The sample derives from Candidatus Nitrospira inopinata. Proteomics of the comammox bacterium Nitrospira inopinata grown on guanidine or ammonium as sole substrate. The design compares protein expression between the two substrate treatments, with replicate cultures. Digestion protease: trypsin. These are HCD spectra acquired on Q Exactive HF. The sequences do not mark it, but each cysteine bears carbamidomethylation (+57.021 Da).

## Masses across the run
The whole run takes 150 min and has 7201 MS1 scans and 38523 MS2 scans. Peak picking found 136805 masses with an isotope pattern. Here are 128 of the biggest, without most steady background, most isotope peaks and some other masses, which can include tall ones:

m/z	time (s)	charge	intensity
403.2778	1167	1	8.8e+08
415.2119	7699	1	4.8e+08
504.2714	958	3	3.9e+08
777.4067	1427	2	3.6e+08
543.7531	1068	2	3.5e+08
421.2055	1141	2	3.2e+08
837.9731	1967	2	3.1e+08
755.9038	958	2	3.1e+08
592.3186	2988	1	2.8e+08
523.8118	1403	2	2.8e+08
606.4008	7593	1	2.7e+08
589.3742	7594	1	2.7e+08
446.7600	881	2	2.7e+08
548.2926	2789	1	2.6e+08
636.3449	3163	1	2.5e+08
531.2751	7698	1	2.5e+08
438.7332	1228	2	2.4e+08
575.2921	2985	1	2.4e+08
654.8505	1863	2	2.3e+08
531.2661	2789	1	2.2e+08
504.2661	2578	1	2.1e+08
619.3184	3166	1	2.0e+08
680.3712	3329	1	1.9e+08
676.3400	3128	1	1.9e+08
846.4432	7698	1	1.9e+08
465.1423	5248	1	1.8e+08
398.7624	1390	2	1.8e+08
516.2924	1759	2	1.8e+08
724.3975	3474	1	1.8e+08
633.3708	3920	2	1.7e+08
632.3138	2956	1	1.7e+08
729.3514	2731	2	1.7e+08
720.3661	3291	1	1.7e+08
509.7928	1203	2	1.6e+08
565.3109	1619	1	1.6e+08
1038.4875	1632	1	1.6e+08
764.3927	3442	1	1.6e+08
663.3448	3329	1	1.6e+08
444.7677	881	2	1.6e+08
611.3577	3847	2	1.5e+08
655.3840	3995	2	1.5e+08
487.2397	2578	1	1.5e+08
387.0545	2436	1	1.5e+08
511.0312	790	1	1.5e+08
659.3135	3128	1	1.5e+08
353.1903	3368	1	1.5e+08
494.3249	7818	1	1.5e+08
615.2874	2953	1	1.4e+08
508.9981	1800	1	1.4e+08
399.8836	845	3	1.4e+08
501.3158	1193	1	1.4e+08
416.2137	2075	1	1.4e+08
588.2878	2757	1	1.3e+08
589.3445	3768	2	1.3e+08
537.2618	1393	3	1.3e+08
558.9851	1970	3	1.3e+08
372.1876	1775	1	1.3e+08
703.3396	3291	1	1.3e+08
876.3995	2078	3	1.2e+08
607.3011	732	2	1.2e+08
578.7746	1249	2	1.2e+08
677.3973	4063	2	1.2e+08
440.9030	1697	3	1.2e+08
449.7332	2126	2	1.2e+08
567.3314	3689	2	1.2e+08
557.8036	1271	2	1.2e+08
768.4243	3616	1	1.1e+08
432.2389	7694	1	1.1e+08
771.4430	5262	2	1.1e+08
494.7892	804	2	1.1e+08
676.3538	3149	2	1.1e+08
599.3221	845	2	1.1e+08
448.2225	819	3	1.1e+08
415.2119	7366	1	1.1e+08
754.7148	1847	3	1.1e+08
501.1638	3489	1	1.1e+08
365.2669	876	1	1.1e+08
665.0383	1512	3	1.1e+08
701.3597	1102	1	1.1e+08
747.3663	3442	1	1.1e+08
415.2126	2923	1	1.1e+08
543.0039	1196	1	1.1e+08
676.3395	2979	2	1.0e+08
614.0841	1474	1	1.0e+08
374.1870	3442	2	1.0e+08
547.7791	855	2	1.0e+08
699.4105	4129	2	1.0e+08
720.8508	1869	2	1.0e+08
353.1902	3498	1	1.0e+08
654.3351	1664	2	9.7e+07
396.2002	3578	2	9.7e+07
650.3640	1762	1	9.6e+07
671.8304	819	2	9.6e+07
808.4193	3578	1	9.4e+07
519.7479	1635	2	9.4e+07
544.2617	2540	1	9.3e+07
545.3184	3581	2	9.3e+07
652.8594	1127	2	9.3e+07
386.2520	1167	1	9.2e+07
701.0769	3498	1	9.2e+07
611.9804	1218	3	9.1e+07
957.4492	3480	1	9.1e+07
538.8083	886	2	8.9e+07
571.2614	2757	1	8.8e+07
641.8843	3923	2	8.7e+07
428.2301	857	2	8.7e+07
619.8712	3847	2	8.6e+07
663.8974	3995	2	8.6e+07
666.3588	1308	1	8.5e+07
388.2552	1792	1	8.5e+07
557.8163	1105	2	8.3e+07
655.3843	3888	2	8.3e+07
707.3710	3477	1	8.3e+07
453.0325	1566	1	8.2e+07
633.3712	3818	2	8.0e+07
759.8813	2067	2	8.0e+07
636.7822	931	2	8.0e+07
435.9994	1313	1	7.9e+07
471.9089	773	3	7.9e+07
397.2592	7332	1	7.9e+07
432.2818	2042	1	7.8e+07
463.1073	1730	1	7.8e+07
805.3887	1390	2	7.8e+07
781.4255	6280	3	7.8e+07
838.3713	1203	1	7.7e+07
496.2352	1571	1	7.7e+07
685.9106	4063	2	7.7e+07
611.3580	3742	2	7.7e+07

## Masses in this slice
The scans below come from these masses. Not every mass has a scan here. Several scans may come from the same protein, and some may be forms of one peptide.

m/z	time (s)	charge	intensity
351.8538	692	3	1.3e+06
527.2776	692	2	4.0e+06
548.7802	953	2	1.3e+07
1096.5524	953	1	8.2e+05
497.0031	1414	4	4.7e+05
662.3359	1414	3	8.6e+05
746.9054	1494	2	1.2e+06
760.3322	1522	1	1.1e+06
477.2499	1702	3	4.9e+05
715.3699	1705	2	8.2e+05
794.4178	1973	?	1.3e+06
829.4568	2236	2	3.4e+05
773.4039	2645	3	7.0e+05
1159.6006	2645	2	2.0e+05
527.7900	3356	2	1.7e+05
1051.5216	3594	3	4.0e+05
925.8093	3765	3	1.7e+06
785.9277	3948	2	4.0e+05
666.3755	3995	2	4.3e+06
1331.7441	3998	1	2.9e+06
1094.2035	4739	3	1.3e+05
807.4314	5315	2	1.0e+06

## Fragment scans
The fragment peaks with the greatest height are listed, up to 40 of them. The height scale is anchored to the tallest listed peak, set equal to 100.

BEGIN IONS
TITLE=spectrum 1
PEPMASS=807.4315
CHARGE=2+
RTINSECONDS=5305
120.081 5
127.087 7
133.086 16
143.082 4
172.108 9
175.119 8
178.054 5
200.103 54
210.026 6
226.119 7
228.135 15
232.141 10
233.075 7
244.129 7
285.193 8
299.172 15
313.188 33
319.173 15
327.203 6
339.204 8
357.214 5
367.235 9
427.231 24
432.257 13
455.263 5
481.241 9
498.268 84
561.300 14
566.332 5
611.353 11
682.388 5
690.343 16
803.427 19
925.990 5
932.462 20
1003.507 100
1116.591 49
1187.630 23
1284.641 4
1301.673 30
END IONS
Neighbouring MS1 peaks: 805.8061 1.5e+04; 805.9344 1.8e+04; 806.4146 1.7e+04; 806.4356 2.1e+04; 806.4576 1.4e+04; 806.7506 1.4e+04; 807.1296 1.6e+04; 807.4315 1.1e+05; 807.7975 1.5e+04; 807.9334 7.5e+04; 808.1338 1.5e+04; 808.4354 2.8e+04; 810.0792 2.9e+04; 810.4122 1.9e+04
Annotated peaks: y(1) at 175.119 | y(2) at 232.141 | y(3) at 319.173 | y(4) at 432.257 | y(5) at 561.300 | y(6) at 690.343 | y(7) at 803.427 | y(8) at 932.462 | y(9) at 1003.507 | y(10) at 1116.591 | y(11) at 1187.630 | y(12) at 1301.673 | b(2) at 200.103 | b(3) at 313.188 | b(4) at 427.231 | b(5) at 498.268 | b(6) at 611.353 | b(7) at 682.388 | y(12)-NH3 at 1284.641 | b(5)-NH3 at 481.241 | a(2) at 172.108 | a(3) at 285.193 | internal LN at 228.135 | internal LNA at 299.172 | internal VLN at 327.203
Candidates, best first:
1. [+43.0058]-GVLNAIAEIEELSGR	0.85
Protein: Methylaspartate mutase (NITINOP_2848, A0A0S4KTP3, Candidatus Nitrospira)

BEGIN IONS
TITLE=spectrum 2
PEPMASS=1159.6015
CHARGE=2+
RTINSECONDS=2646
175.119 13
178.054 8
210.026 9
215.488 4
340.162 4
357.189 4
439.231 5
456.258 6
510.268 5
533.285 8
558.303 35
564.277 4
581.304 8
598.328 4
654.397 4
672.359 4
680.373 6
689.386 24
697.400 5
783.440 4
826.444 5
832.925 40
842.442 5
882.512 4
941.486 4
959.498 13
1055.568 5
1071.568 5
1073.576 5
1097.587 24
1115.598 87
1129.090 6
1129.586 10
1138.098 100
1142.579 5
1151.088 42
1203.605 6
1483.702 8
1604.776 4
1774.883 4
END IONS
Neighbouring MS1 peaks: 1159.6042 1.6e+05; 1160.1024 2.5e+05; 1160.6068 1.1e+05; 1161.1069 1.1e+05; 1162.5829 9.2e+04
Annotated peaks: y(1) at 175.119 | y(4) at 533.285 | y(5) at 689.386 | y(9) at 1115.598 | b(3) at 357.189 | b(4) at 456.258 | b(6) at 598.328 | b(7) at 697.400 | b(8) at 826.444 | b(11) at 1203.605 | y(5)-NH3 at 672.359 | y(9)-H2O at 1097.587 | y(13)-NH3 at 1604.776 | y(15)-NH3 at 1774.883 | b(3)-NH3 at 340.162 | b(4)-NH3 at 439.231 | b(5)-NH3 at 510.268 | b(6)-NH3 at 581.304 | b(7)-NH3 at 680.373 | precursor-NH3^2+ at 1151.088
Candidates, best first:
1. [+43.0058]-KANVAAVEVYDPTLDRWTAR	0.25
2. K[+43.0058]ANVAAVEVYDPTLDRWTAR	0.15
Localization is not certain.
Protein: Kelch repeat type 1-containing protein (NITINOP_2079, A0A0S4KX81, Candidatus Nitrospira), if the peptide is right

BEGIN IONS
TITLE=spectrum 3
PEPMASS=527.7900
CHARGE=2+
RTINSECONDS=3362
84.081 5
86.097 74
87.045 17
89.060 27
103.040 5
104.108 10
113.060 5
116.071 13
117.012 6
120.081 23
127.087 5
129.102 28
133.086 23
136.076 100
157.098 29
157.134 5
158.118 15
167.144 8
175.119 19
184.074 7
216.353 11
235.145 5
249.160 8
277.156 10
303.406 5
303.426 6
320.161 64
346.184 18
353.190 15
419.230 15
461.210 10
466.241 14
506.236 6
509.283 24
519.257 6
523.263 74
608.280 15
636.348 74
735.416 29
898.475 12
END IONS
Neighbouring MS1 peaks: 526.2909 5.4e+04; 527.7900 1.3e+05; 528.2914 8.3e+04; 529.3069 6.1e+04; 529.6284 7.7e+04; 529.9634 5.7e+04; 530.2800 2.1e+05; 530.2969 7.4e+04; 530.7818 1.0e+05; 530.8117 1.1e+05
Annotated peaks: y(1) at 175.119 | y(4) at 466.241 | y(5) at 523.263 | y(6) at 636.348 | y(7) at 735.416 | y(8) at 898.475 | b(1) at 157.098 | b(2) at 320.161 | b(3) at 419.230 | y(5)-NH3 at 506.236 | a(1) at 129.102 | imm. L/I at 86.097 | imm. Y at 136.076
Candidates, best first:
1. [+43.0058]-LYVIGGYAR	0.90
Protein: Kelch repeat type 1-containing protein (NITINOP_2079, A0A0S4KX81, Candidatus Nitrospira)

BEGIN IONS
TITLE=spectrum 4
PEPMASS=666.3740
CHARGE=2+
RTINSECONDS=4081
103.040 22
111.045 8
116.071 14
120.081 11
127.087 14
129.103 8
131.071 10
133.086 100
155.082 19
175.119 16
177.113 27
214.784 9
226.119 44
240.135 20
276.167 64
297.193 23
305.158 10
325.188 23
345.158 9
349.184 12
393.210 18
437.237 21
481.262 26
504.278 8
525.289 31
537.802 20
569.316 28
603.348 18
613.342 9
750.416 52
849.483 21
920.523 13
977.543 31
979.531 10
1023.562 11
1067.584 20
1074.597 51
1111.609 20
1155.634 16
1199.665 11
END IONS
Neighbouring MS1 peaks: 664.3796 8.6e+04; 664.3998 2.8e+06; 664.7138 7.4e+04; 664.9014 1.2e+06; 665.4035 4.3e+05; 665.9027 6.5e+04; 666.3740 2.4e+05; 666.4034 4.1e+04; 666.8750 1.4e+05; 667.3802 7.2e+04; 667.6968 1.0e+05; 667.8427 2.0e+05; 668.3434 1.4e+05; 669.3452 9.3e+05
Annotated peaks: y(1) at 175.119 | y(2) at 276.167 | y(4) at 504.278 | y(5) at 603.348 | y(6) at 750.416 | y(7) at 849.483 | y(8) at 920.523 | y(9) at 977.543 | y(10) at 1074.597 | y(10)^2+ at 537.802 | b(2)-H2O at 240.135 | internal PGA at 226.119 | internal PGAV at 325.188 | imm. F at 120.081
Candidates, best first:
1. [+43.0058]-TLPGAVFVLDTR	0.85
Protein: Small ribosomal subunit protein uS2 (rpsB, A0A0S4KY60, Candidatus Nitrospira)

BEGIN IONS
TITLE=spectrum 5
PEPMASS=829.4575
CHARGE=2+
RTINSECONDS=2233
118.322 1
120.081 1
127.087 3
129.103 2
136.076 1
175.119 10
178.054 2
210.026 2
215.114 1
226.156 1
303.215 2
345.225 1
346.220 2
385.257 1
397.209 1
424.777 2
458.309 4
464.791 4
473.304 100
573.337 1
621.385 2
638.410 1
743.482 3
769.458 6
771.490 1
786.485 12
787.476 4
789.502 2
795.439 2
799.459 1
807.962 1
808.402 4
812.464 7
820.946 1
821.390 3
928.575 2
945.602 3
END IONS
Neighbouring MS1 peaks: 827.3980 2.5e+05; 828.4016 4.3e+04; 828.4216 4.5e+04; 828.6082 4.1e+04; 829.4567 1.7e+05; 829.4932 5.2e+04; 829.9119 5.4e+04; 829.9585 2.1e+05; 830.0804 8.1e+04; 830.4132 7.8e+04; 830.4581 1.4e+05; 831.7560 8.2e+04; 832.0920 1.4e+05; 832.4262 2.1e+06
Annotated peaks: y(1) at 175.119 | y(3) at 385.257 | y(5) at 638.410 | y(7)^2+ at 424.777 | y(8) at 945.602 | y(8)^2+ at 473.304 | b(4) at 397.209 | y(5)-NH3 at 621.385 | y(8)-NH3 at 928.575 | y(8)-NH3^2+ at 464.791 | precursor-NH3^2+ at 820.946
Candidates, best first:
1. [+42.0106]-TGPVSNDPPIPRPLR	0.90
Protein: Methylaspartate mutase (NITINOP_2848, A0A0S4KTP3, Candidatus Nitrospira)

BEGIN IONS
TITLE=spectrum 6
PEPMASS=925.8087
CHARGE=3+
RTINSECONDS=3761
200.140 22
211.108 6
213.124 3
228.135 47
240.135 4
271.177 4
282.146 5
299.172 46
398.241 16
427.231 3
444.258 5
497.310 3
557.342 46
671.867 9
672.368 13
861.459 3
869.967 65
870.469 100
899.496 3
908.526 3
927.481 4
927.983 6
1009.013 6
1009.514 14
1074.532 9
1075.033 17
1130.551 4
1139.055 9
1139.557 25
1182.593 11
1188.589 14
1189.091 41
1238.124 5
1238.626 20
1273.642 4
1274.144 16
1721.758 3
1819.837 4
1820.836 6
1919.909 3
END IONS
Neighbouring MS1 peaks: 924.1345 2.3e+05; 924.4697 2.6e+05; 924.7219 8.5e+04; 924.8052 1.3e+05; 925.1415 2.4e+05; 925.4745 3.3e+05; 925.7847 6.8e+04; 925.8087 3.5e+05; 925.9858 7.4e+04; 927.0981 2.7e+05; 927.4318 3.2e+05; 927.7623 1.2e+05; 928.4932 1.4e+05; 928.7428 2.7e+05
Annotated peaks: y(4) at 444.258 | y(5) at 557.342 | y(6) at 672.368 | y(9) at 899.496 | y(12)^2+ at 671.867 | y(16)^2+ at 869.967 | y(17)^2+ at 927.481 | y(18)^2+ at 1009.013 | y(19)^2+ at 1074.532 | y(20)^2+ at 1139.055 | y(21)^2+ at 1188.589 | y(22)^2+ at 1238.124 | y(23)^2+ at 1273.642 | b(2) at 228.135 | b(3) at 299.172 | b(4) at 398.241 | b(5) at 497.310 | y(4)-NH3 at 427.231 | y(16)-NH3^2+ at 861.459 | y(20)-NH3^2+ at 1130.551 | b(2)-NH3 at 211.108 | b(3)-NH3 at 282.146 | a(2) at 200.140 | a(3) at 271.177 | y(16)^2+ isotope at 870.469 | y(17)^2+ isotope at 927.983 | y(18)^2+ isotope at 1009.514 | y(19)^2+ isotope at 1075.033 | y(20)^2+ isotope at 1139.557 | y(21)^2+ isotope at 1189.091 | y(22)^2+ isotope at 1238.626 | y(23)^2+ isotope at 1274.144
Candidates, best first:
1. NLAVVEMYDPLADRWTGVADLPTAR picked at isotope +2	0.99
Protein: Kelch repeat type 1-containing protein (NITINOP_2079, A0A0S4KX81, Candidatus Nitrospira)

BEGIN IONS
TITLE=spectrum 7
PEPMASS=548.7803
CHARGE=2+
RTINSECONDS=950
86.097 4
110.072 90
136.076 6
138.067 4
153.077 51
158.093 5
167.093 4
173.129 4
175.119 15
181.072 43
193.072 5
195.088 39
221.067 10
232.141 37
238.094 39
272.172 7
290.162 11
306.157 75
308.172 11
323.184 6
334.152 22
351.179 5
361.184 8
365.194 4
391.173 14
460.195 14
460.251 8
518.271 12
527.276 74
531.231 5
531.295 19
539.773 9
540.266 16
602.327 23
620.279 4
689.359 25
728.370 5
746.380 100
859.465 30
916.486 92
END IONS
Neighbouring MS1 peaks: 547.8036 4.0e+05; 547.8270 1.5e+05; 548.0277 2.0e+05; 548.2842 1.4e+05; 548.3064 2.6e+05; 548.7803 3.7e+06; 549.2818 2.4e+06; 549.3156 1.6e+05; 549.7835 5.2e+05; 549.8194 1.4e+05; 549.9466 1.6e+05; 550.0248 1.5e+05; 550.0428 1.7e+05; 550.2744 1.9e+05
Annotated peaks: y(1) at 175.119 | y(2) at 232.141 | y(3) at 361.184 | y(4) at 460.251 | y(5) at 531.295 | y(6) at 602.327 | y(7) at 689.359 | y(8) at 746.380 | y(9) at 859.465 | y(10) at 916.486 | b(1) at 181.072 | b(2) at 238.094 | b(3) at 351.179 | y(1)-NH3 at 158.093 | y(8)-H2O at 728.370 | a(1) at 153.077 | a(3) at 323.184 | precursor-H2O^2+ at 539.773 | precursor-NH3^2+ at 540.266 | imm. L/I at 86.097 | imm. H at 110.072
Candidates, best first:
1. [+43.0058]-HGLGSAAVEGR	0.90
Protein: Kelch repeat type 1-containing protein (NITINOP_2079, A0A0S4KX81, Candidatus Nitrospira)

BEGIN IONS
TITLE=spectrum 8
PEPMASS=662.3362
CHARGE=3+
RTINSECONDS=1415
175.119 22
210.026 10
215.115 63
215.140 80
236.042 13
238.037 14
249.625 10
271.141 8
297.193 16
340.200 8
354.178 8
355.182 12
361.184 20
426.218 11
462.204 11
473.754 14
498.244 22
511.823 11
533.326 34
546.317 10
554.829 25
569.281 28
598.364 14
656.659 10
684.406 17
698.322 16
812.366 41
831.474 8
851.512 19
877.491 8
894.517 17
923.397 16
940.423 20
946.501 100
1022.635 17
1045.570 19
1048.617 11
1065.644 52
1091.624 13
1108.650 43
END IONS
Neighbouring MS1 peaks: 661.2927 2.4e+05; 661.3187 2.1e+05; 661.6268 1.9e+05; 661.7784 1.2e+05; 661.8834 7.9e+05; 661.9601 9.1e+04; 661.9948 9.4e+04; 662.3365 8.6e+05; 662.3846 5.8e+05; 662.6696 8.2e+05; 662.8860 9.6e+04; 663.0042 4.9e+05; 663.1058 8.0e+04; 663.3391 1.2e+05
Annotated peaks: y(1) at 175.119 | y(3) at 361.184 | y(4) at 498.244 | y(4)^2+ at 249.625 | y(5) at 569.281 | y(6) at 698.322 | y(7) at 812.366 | y(8) at 940.423 | b(6) at 684.406 | b(7) at 831.474 | b(8) at 946.501 | b(8)^2+ at 473.754 | b(9) at 1045.570 | y(8)-NH3 at 923.397 | y(8)-NH3^2+ at 462.204 | precursor-NH3^3+ at 656.659
Candidates, best first:
1. LVRDVTFDVQNEAHGER	0.99
Protein: Malate dehydrogenase (Oxaloacetate-decarboxylating) (maeB, A0A0S4KVN0, Candidatus Nitrospira)

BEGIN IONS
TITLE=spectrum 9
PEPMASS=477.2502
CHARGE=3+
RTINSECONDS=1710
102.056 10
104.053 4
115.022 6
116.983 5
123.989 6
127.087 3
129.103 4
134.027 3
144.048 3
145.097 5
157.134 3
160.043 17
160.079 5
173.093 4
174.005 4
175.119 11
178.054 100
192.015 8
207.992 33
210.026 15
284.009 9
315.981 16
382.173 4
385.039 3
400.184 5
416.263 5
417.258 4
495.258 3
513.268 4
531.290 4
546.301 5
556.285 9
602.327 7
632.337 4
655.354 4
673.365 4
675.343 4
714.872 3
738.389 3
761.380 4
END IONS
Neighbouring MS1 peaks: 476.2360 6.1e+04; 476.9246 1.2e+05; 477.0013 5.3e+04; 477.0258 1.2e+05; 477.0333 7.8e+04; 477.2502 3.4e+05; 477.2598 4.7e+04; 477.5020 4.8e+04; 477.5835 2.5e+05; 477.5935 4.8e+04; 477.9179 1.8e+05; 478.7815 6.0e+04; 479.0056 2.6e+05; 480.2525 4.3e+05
Annotated peaks: y(1) at 175.119 | y(3) at 417.258 | y(4) at 546.301 | y(5) at 675.343 | b(4) at 400.184 | b(5) at 513.268 | b(4)-H2O at 382.173 | b(5)-H2O at 495.258 | imm. E at 102.056
Candidates, best first:
1. QAAEILEEEAK[+43.0058]R	0.40
Protein: Small ribosomal subunit protein uS2 (rpsB, A0A0S4KY60, Candidatus Nitrospira), if the peptide is right

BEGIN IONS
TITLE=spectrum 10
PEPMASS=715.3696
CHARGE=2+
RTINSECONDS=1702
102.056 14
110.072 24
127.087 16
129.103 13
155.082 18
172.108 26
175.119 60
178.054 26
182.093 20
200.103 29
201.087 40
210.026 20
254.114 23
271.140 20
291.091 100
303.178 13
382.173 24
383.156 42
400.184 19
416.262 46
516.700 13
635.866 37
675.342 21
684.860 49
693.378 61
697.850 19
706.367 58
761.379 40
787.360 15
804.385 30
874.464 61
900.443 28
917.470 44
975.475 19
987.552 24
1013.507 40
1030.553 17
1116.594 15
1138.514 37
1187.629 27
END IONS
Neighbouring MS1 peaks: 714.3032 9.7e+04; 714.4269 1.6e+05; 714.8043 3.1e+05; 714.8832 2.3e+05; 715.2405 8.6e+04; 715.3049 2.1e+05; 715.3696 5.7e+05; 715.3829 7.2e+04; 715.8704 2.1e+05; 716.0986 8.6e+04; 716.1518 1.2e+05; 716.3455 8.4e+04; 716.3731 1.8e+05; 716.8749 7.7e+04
Annotated peaks: y(1) at 175.119 | y(5) at 675.342 | y(6) at 804.385 | y(7) at 917.470 | y(8) at 1030.553 | b(2) at 200.103 | b(3) at 271.140 | b(4) at 400.184 | y(6)-NH3 at 787.360 | y(7)-NH3 at 900.443 | b(2)-H2O at 182.093 | b(3)-NH3 at 254.114 | b(4)-H2O at 382.173 | b(4)-NH3 at 383.156 | a(2) at 172.108 | precursor-H2O^2+ at 706.367 | internal AE at 201.087 | imm. E at 102.056
Candidates, best first:
1. QAAEILEEEAK[+43.0058]R	0.85
Protein: Small ribosomal subunit protein uS2 (rpsB, A0A0S4KY60, Candidatus Nitrospira)

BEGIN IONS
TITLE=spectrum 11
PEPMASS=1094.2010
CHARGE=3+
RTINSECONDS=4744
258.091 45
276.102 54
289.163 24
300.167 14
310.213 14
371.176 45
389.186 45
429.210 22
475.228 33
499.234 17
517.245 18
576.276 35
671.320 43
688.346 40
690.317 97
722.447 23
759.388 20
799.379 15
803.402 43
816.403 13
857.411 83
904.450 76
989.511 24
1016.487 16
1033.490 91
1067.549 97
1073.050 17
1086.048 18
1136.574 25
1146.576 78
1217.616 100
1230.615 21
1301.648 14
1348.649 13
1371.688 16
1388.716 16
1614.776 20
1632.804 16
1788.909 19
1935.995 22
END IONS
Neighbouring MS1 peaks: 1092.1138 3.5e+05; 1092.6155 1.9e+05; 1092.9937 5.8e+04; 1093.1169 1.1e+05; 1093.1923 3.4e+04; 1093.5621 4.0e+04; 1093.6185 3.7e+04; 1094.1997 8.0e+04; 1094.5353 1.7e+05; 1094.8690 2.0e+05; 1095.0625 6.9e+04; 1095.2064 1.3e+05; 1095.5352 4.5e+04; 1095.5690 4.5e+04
Annotated peaks: y(8) at 857.411 | y(8)^2+ at 429.210 | y(10) at 1067.549 | y(11) at 1230.615 | y(12) at 1301.648 | b(7) at 722.447
Candidates, best first:
1. LDIPVIAILDSNCDPDDIAYPIPGNDDAIR	0.60
Protein: Small ribosomal subunit protein uS2 (rpsB, A0A0S4KY60, Candidatus Nitrospira), if the peptide is right

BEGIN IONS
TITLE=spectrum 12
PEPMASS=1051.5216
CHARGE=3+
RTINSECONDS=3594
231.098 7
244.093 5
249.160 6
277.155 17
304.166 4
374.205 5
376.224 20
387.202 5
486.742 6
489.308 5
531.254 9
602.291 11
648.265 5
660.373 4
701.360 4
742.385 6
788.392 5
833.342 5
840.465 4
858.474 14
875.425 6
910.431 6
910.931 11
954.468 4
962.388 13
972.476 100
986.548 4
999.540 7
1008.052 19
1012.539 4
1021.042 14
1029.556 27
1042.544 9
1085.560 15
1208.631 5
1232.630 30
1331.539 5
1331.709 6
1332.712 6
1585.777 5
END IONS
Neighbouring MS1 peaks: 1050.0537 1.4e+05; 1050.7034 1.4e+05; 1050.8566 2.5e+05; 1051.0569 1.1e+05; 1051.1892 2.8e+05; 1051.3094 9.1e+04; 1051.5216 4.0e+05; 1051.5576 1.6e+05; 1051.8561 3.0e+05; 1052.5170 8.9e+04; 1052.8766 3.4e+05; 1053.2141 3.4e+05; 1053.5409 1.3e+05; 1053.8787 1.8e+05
Annotated peaks: y(2) at 231.098 | y(3) at 387.202 | y(5) at 531.254 | y(6) at 602.291 | y(7) at 701.360 | y(8) at 788.392 | y(9) at 875.425 | y(10) at 972.476 | y(10)^2+ at 486.742 | y(11) at 1085.560 | y(12) at 1232.630 | y(13) at 1331.709 | b(2) at 277.155 | b(3) at 376.224 | b(4) at 489.308 | b(7) at 660.373 | b(9) at 858.474 | y(10)-H2O at 954.468 | b(9)-H2O at 840.465 | a(2) at 249.160 | internal NE at 244.093 | y(13) isotope at 1332.712
Candidates, best first:
1. IYVIGGGPTPGGSFSDANEVFIPSSVAGSRPD picked at isotope +2	0.98
Protein: Kelch repeat type 1-containing protein (NITINOP_2079, A0A0S4KX81, Candidatus Nitrospira)

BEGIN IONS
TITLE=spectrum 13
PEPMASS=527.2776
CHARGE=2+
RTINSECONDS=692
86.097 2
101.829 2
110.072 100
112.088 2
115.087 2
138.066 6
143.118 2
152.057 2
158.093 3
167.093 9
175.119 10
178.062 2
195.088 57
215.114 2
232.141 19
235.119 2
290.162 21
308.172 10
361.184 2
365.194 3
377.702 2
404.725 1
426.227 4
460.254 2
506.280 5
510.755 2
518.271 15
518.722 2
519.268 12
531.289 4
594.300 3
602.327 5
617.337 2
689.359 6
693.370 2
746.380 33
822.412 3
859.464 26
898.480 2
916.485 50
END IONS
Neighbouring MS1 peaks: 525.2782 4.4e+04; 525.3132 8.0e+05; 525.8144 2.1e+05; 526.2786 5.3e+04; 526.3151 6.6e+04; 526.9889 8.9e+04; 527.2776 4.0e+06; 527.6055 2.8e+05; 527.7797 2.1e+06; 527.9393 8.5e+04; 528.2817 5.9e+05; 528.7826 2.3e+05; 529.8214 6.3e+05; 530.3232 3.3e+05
Compared with scan 7, the neutral mass is about 43.01 Da lighter. The peaks in common include that scan's y(3), y(4), y(5), y(6), y(7), y(8), y(9) and y(10). Moved by the same mass: scan 7's b(2) to 195.088, b(3) to 308.172.
Annotated peaks: y(1) at 175.119 | y(2) at 232.141 | y(3) at 361.184 | y(4) at 460.254 | y(5) at 531.289 | y(6) at 602.327 | y(7) at 689.359 | y(8) at 746.380 | y(9) at 859.464 | y(10) at 916.485 | b(2) at 195.088 | b(3) at 308.172 | b(4) at 365.194 | b(7) at 594.300 | b(8) at 693.370 | b(9) at 822.412 | y(1)-NH3 at 158.093 | y(2)-NH3 at 215.114 | y(10)-H2O at 898.480 | b(3)-H2O at 290.162 | a(2) at 167.093 | precursor-H2O^2+ at 518.271 | imm. L/I at 86.097 | imm. H at 110.072 | imm. R-NH3 at 112.088
Candidates, best first:
1. HGLGSAAVEGR	0.99
Protein: Kelch repeat type 1-containing protein (NITINOP_2079, A0A0S4KX81, Candidatus Nitrospira)

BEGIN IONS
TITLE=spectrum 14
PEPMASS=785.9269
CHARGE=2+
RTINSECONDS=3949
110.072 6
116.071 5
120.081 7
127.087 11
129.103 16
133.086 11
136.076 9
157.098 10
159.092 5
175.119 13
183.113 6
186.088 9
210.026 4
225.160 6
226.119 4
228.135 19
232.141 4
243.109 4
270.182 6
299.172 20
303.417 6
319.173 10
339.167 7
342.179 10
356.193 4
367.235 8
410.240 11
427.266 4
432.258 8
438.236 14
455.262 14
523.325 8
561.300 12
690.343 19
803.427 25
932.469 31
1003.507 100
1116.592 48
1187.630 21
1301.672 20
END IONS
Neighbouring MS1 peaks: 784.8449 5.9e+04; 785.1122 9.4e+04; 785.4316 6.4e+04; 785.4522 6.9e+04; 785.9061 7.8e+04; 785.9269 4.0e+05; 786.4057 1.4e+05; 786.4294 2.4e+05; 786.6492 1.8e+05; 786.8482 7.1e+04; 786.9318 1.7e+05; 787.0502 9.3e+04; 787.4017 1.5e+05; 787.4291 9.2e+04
Compared with scan 1, this peptide measures about 43.01 Da lighter. The peaks in common include scan 1's y(5), y(6), y(7), y(8), y(9), y(10), y(11) and y(12). Moved by the same mass: that scan's b(2) to 157.098, b(3) to 270.182, b(5) to 455.262.
Annotated peaks: y(1) at 175.119 | y(2) at 232.141 | y(3) at 319.173 | y(4) at 432.258 | y(5) at 561.300 | y(6) at 690.343 | y(7) at 803.427 | y(8) at 932.469 | y(9) at 1003.507 | y(10) at 1116.592 | y(11) at 1187.630 | y(12) at 1301.672 | b(2) at 157.098 | b(3) at 270.182 | b(5) at 455.262 | b(5)-NH3 at 438.236 | a(2) at 129.103 | a(5) at 427.266 | internal NA at 186.088 | internal LN at 228.135 | internal LNA at 299.172
Candidates, best first:
1. GVLNAIAEIEELSGR	0.99
Protein: Methylaspartate mutase (NITINOP_2848, A0A0S4KTP3, Candidatus Nitrospira)

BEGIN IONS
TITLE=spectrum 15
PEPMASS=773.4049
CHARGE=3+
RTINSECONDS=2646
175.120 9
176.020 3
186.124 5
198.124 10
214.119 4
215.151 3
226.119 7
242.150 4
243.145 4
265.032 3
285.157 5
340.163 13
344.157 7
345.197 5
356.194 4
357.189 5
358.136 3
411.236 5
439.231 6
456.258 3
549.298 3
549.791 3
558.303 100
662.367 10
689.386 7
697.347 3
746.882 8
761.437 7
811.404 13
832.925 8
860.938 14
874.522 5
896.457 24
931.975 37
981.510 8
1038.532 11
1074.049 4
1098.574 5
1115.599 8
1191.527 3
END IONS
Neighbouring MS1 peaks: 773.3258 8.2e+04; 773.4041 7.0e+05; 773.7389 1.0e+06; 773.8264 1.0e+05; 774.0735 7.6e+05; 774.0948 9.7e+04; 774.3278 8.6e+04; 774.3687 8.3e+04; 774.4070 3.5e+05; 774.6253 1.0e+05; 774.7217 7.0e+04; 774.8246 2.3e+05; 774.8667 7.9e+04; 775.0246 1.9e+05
Annotated peaks: y(1) at 175.120 | y(5) at 689.386 | y(5)^2+ at 345.197 | y(9) at 1115.599 | y(9)^2+ at 558.303 | y(11)^2+ at 697.347 | y(12)^2+ at 746.882 | y(13)^2+ at 811.404 | y(14)^2+ at 860.938 | y(15)^2+ at 896.457 | y(16)^2+ at 931.975 | y(17)^2+ at 981.510 | y(18)^2+ at 1038.532 | y(19)^2+ at 1074.049 | b(2) at 243.145 | b(3) at 357.189 | b(4) at 456.258 | y(9)-NH3 at 1098.574 | y(9)-H2O^2+ at 549.298 | y(9)-NH3^2+ at 549.791 | b(2)-NH3 at 226.119 | b(3)-NH3 at 340.163 | b(4)-NH3 at 439.231 | a(2) at 215.151 | internal NV-CO at 186.124 | internal NV at 214.119 | internal VAA at 242.150 | internal ANV at 285.157 | internal ANVA at 356.194
Candidates, best first:
1. K[+43.0058]ANVAAVEVYDPTLDRWTAR	0.80
2. [+43.0058]-KANVAAVEVYDPTLDRWTAR	0.10
Localization is not certain.
Protein: Kelch repeat type 1-containing protein (NITINOP_2079, A0A0S4KX81, Candidatus Nitrospira)

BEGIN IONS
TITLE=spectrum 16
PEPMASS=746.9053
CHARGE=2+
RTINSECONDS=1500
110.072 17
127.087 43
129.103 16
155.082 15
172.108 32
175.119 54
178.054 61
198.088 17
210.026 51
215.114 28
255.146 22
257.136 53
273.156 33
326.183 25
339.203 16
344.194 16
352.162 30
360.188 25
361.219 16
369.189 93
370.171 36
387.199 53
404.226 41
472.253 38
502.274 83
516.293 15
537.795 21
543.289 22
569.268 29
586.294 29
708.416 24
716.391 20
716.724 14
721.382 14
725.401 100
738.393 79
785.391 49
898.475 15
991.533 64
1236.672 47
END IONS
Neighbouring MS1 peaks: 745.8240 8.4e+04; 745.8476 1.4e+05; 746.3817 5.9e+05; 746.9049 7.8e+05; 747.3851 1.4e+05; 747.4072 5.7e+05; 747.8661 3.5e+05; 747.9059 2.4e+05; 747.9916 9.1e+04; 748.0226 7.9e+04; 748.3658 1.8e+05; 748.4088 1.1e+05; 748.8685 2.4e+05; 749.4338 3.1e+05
Annotated peaks: y(1) at 175.119 | y(4) at 502.274 | y(7) at 785.391 | y(8) at 898.475 | y(11) at 1236.672 | b(2) at 257.136 | b(6) at 708.416 | b(9) at 991.533 | precursor-NH3^2+ at 738.393 | internal PLQ at 339.203
Candidates, best first:
1. [+43.0058]-GRPLQLPADQQAR	0.35
Protein: Methylaspartate mutase (NITINOP_2848, A0A0S4KTP3, Candidatus Nitrospira), if the peptide is right

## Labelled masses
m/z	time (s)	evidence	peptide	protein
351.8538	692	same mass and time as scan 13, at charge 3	HGLGSAAVEGR	Kelch repeat type 1-containing protein (A0A0S4KX81)
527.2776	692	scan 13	HGLGSAAVEGR	Kelch repeat type 1-containing protein (A0A0S4KX81)
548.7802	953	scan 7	[+43.0058]-HGLGSAAVEGR	Kelch repeat type 1-containing protein (A0A0S4KX81)
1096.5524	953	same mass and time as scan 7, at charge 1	[+43.0058]-HGLGSAAVEGR	Kelch repeat type 1-containing protein (A0A0S4KX81)
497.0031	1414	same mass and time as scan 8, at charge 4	LVRDVTFDVQNEAHGER	maeB
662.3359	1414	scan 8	LVRDVTFDVQNEAHGER	maeB
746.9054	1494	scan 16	[+43.0058]-GRPLQLPADQQAR (only a guess)	Methylaspartate mutase (A0A0S4KTP3), if the peptide is right
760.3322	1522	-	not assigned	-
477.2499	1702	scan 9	QAAEILEEEAK[+43.0058]R (only a guess)	rpsB, if the peptide is right
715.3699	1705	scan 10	QAAEILEEEAK[+43.0058]R	rpsB
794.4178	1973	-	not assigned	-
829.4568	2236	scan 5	[+42.0106]-TGPVSNDPPIPRPLR	Methylaspartate mutase (A0A0S4KTP3)
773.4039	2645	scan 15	K[+43.0058]ANVAAVEVYDPTLDRWTAR (site uncertain)	Kelch repeat type 1-containing protein (A0A0S4KX81)
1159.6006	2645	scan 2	[+43.0058]-KANVAAVEVYDPTLDRWTAR (only a guess)	Kelch repeat type 1-containing protein (A0A0S4KX81), if the peptide is right
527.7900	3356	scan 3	[+43.0058]-LYVIGGYAR	Kelch repeat type 1-containing protein (A0A0S4KX81)
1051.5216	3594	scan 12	IYVIGGGPTPGGSFSDANEVFIPSSVAGSRPD picked at isotope +2	Kelch repeat type 1-containing protein (A0A0S4KX81)
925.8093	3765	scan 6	NLAVVEMYDPLADRWTGVADLPTAR picked at isotope +2	Kelch repeat type 1-containing protein (A0A0S4KX81)
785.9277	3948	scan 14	GVLNAIAEIEELSGR	Methylaspartate mutase (A0A0S4KTP3)
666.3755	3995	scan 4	[+43.0058]-TLPGAVFVLDTR	rpsB
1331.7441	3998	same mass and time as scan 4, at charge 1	[+43.0058]-TLPGAVFVLDTR	rpsB
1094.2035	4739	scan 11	LDIPVIAILDSNCDPDDIAYPIPGNDDAIR (uncertain)	rpsB, if the peptide is right
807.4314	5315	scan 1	[+43.0058]-GVLNAIAEIEELSGR	Methylaspartate mutase (A0A0S4KTP3)

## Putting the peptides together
- Scans 1, 5 and 14: 2 peptides of Methylaspartate mutase (NITINOP_2848, A0A0S4KTP3, Candidatus Nitrospira). These scans cover residues 2-16 and 62-76 of its 621 residues. Scan 16 may belong here too.
- Scans 3, 6, 7, 12, 13 and 15: 5 peptides of Kelch repeat type 1-containing protein (NITINOP_2079, A0A0S4KX81, Candidatus Nitrospira). These scans cover residues 129-137, 190-209, 242-266 and 314-356 of its 356 residues. Scan 2 may belong here too.
- Scans 4 and 10: 2 peptides of Small ribosomal subunit protein uS2 (rpsB, A0A0S4KY60, Candidatus Nitrospira). These scans cover residues 75-86 and 156-167 of its 257 residues. Scans 9 and 11 may belong here too.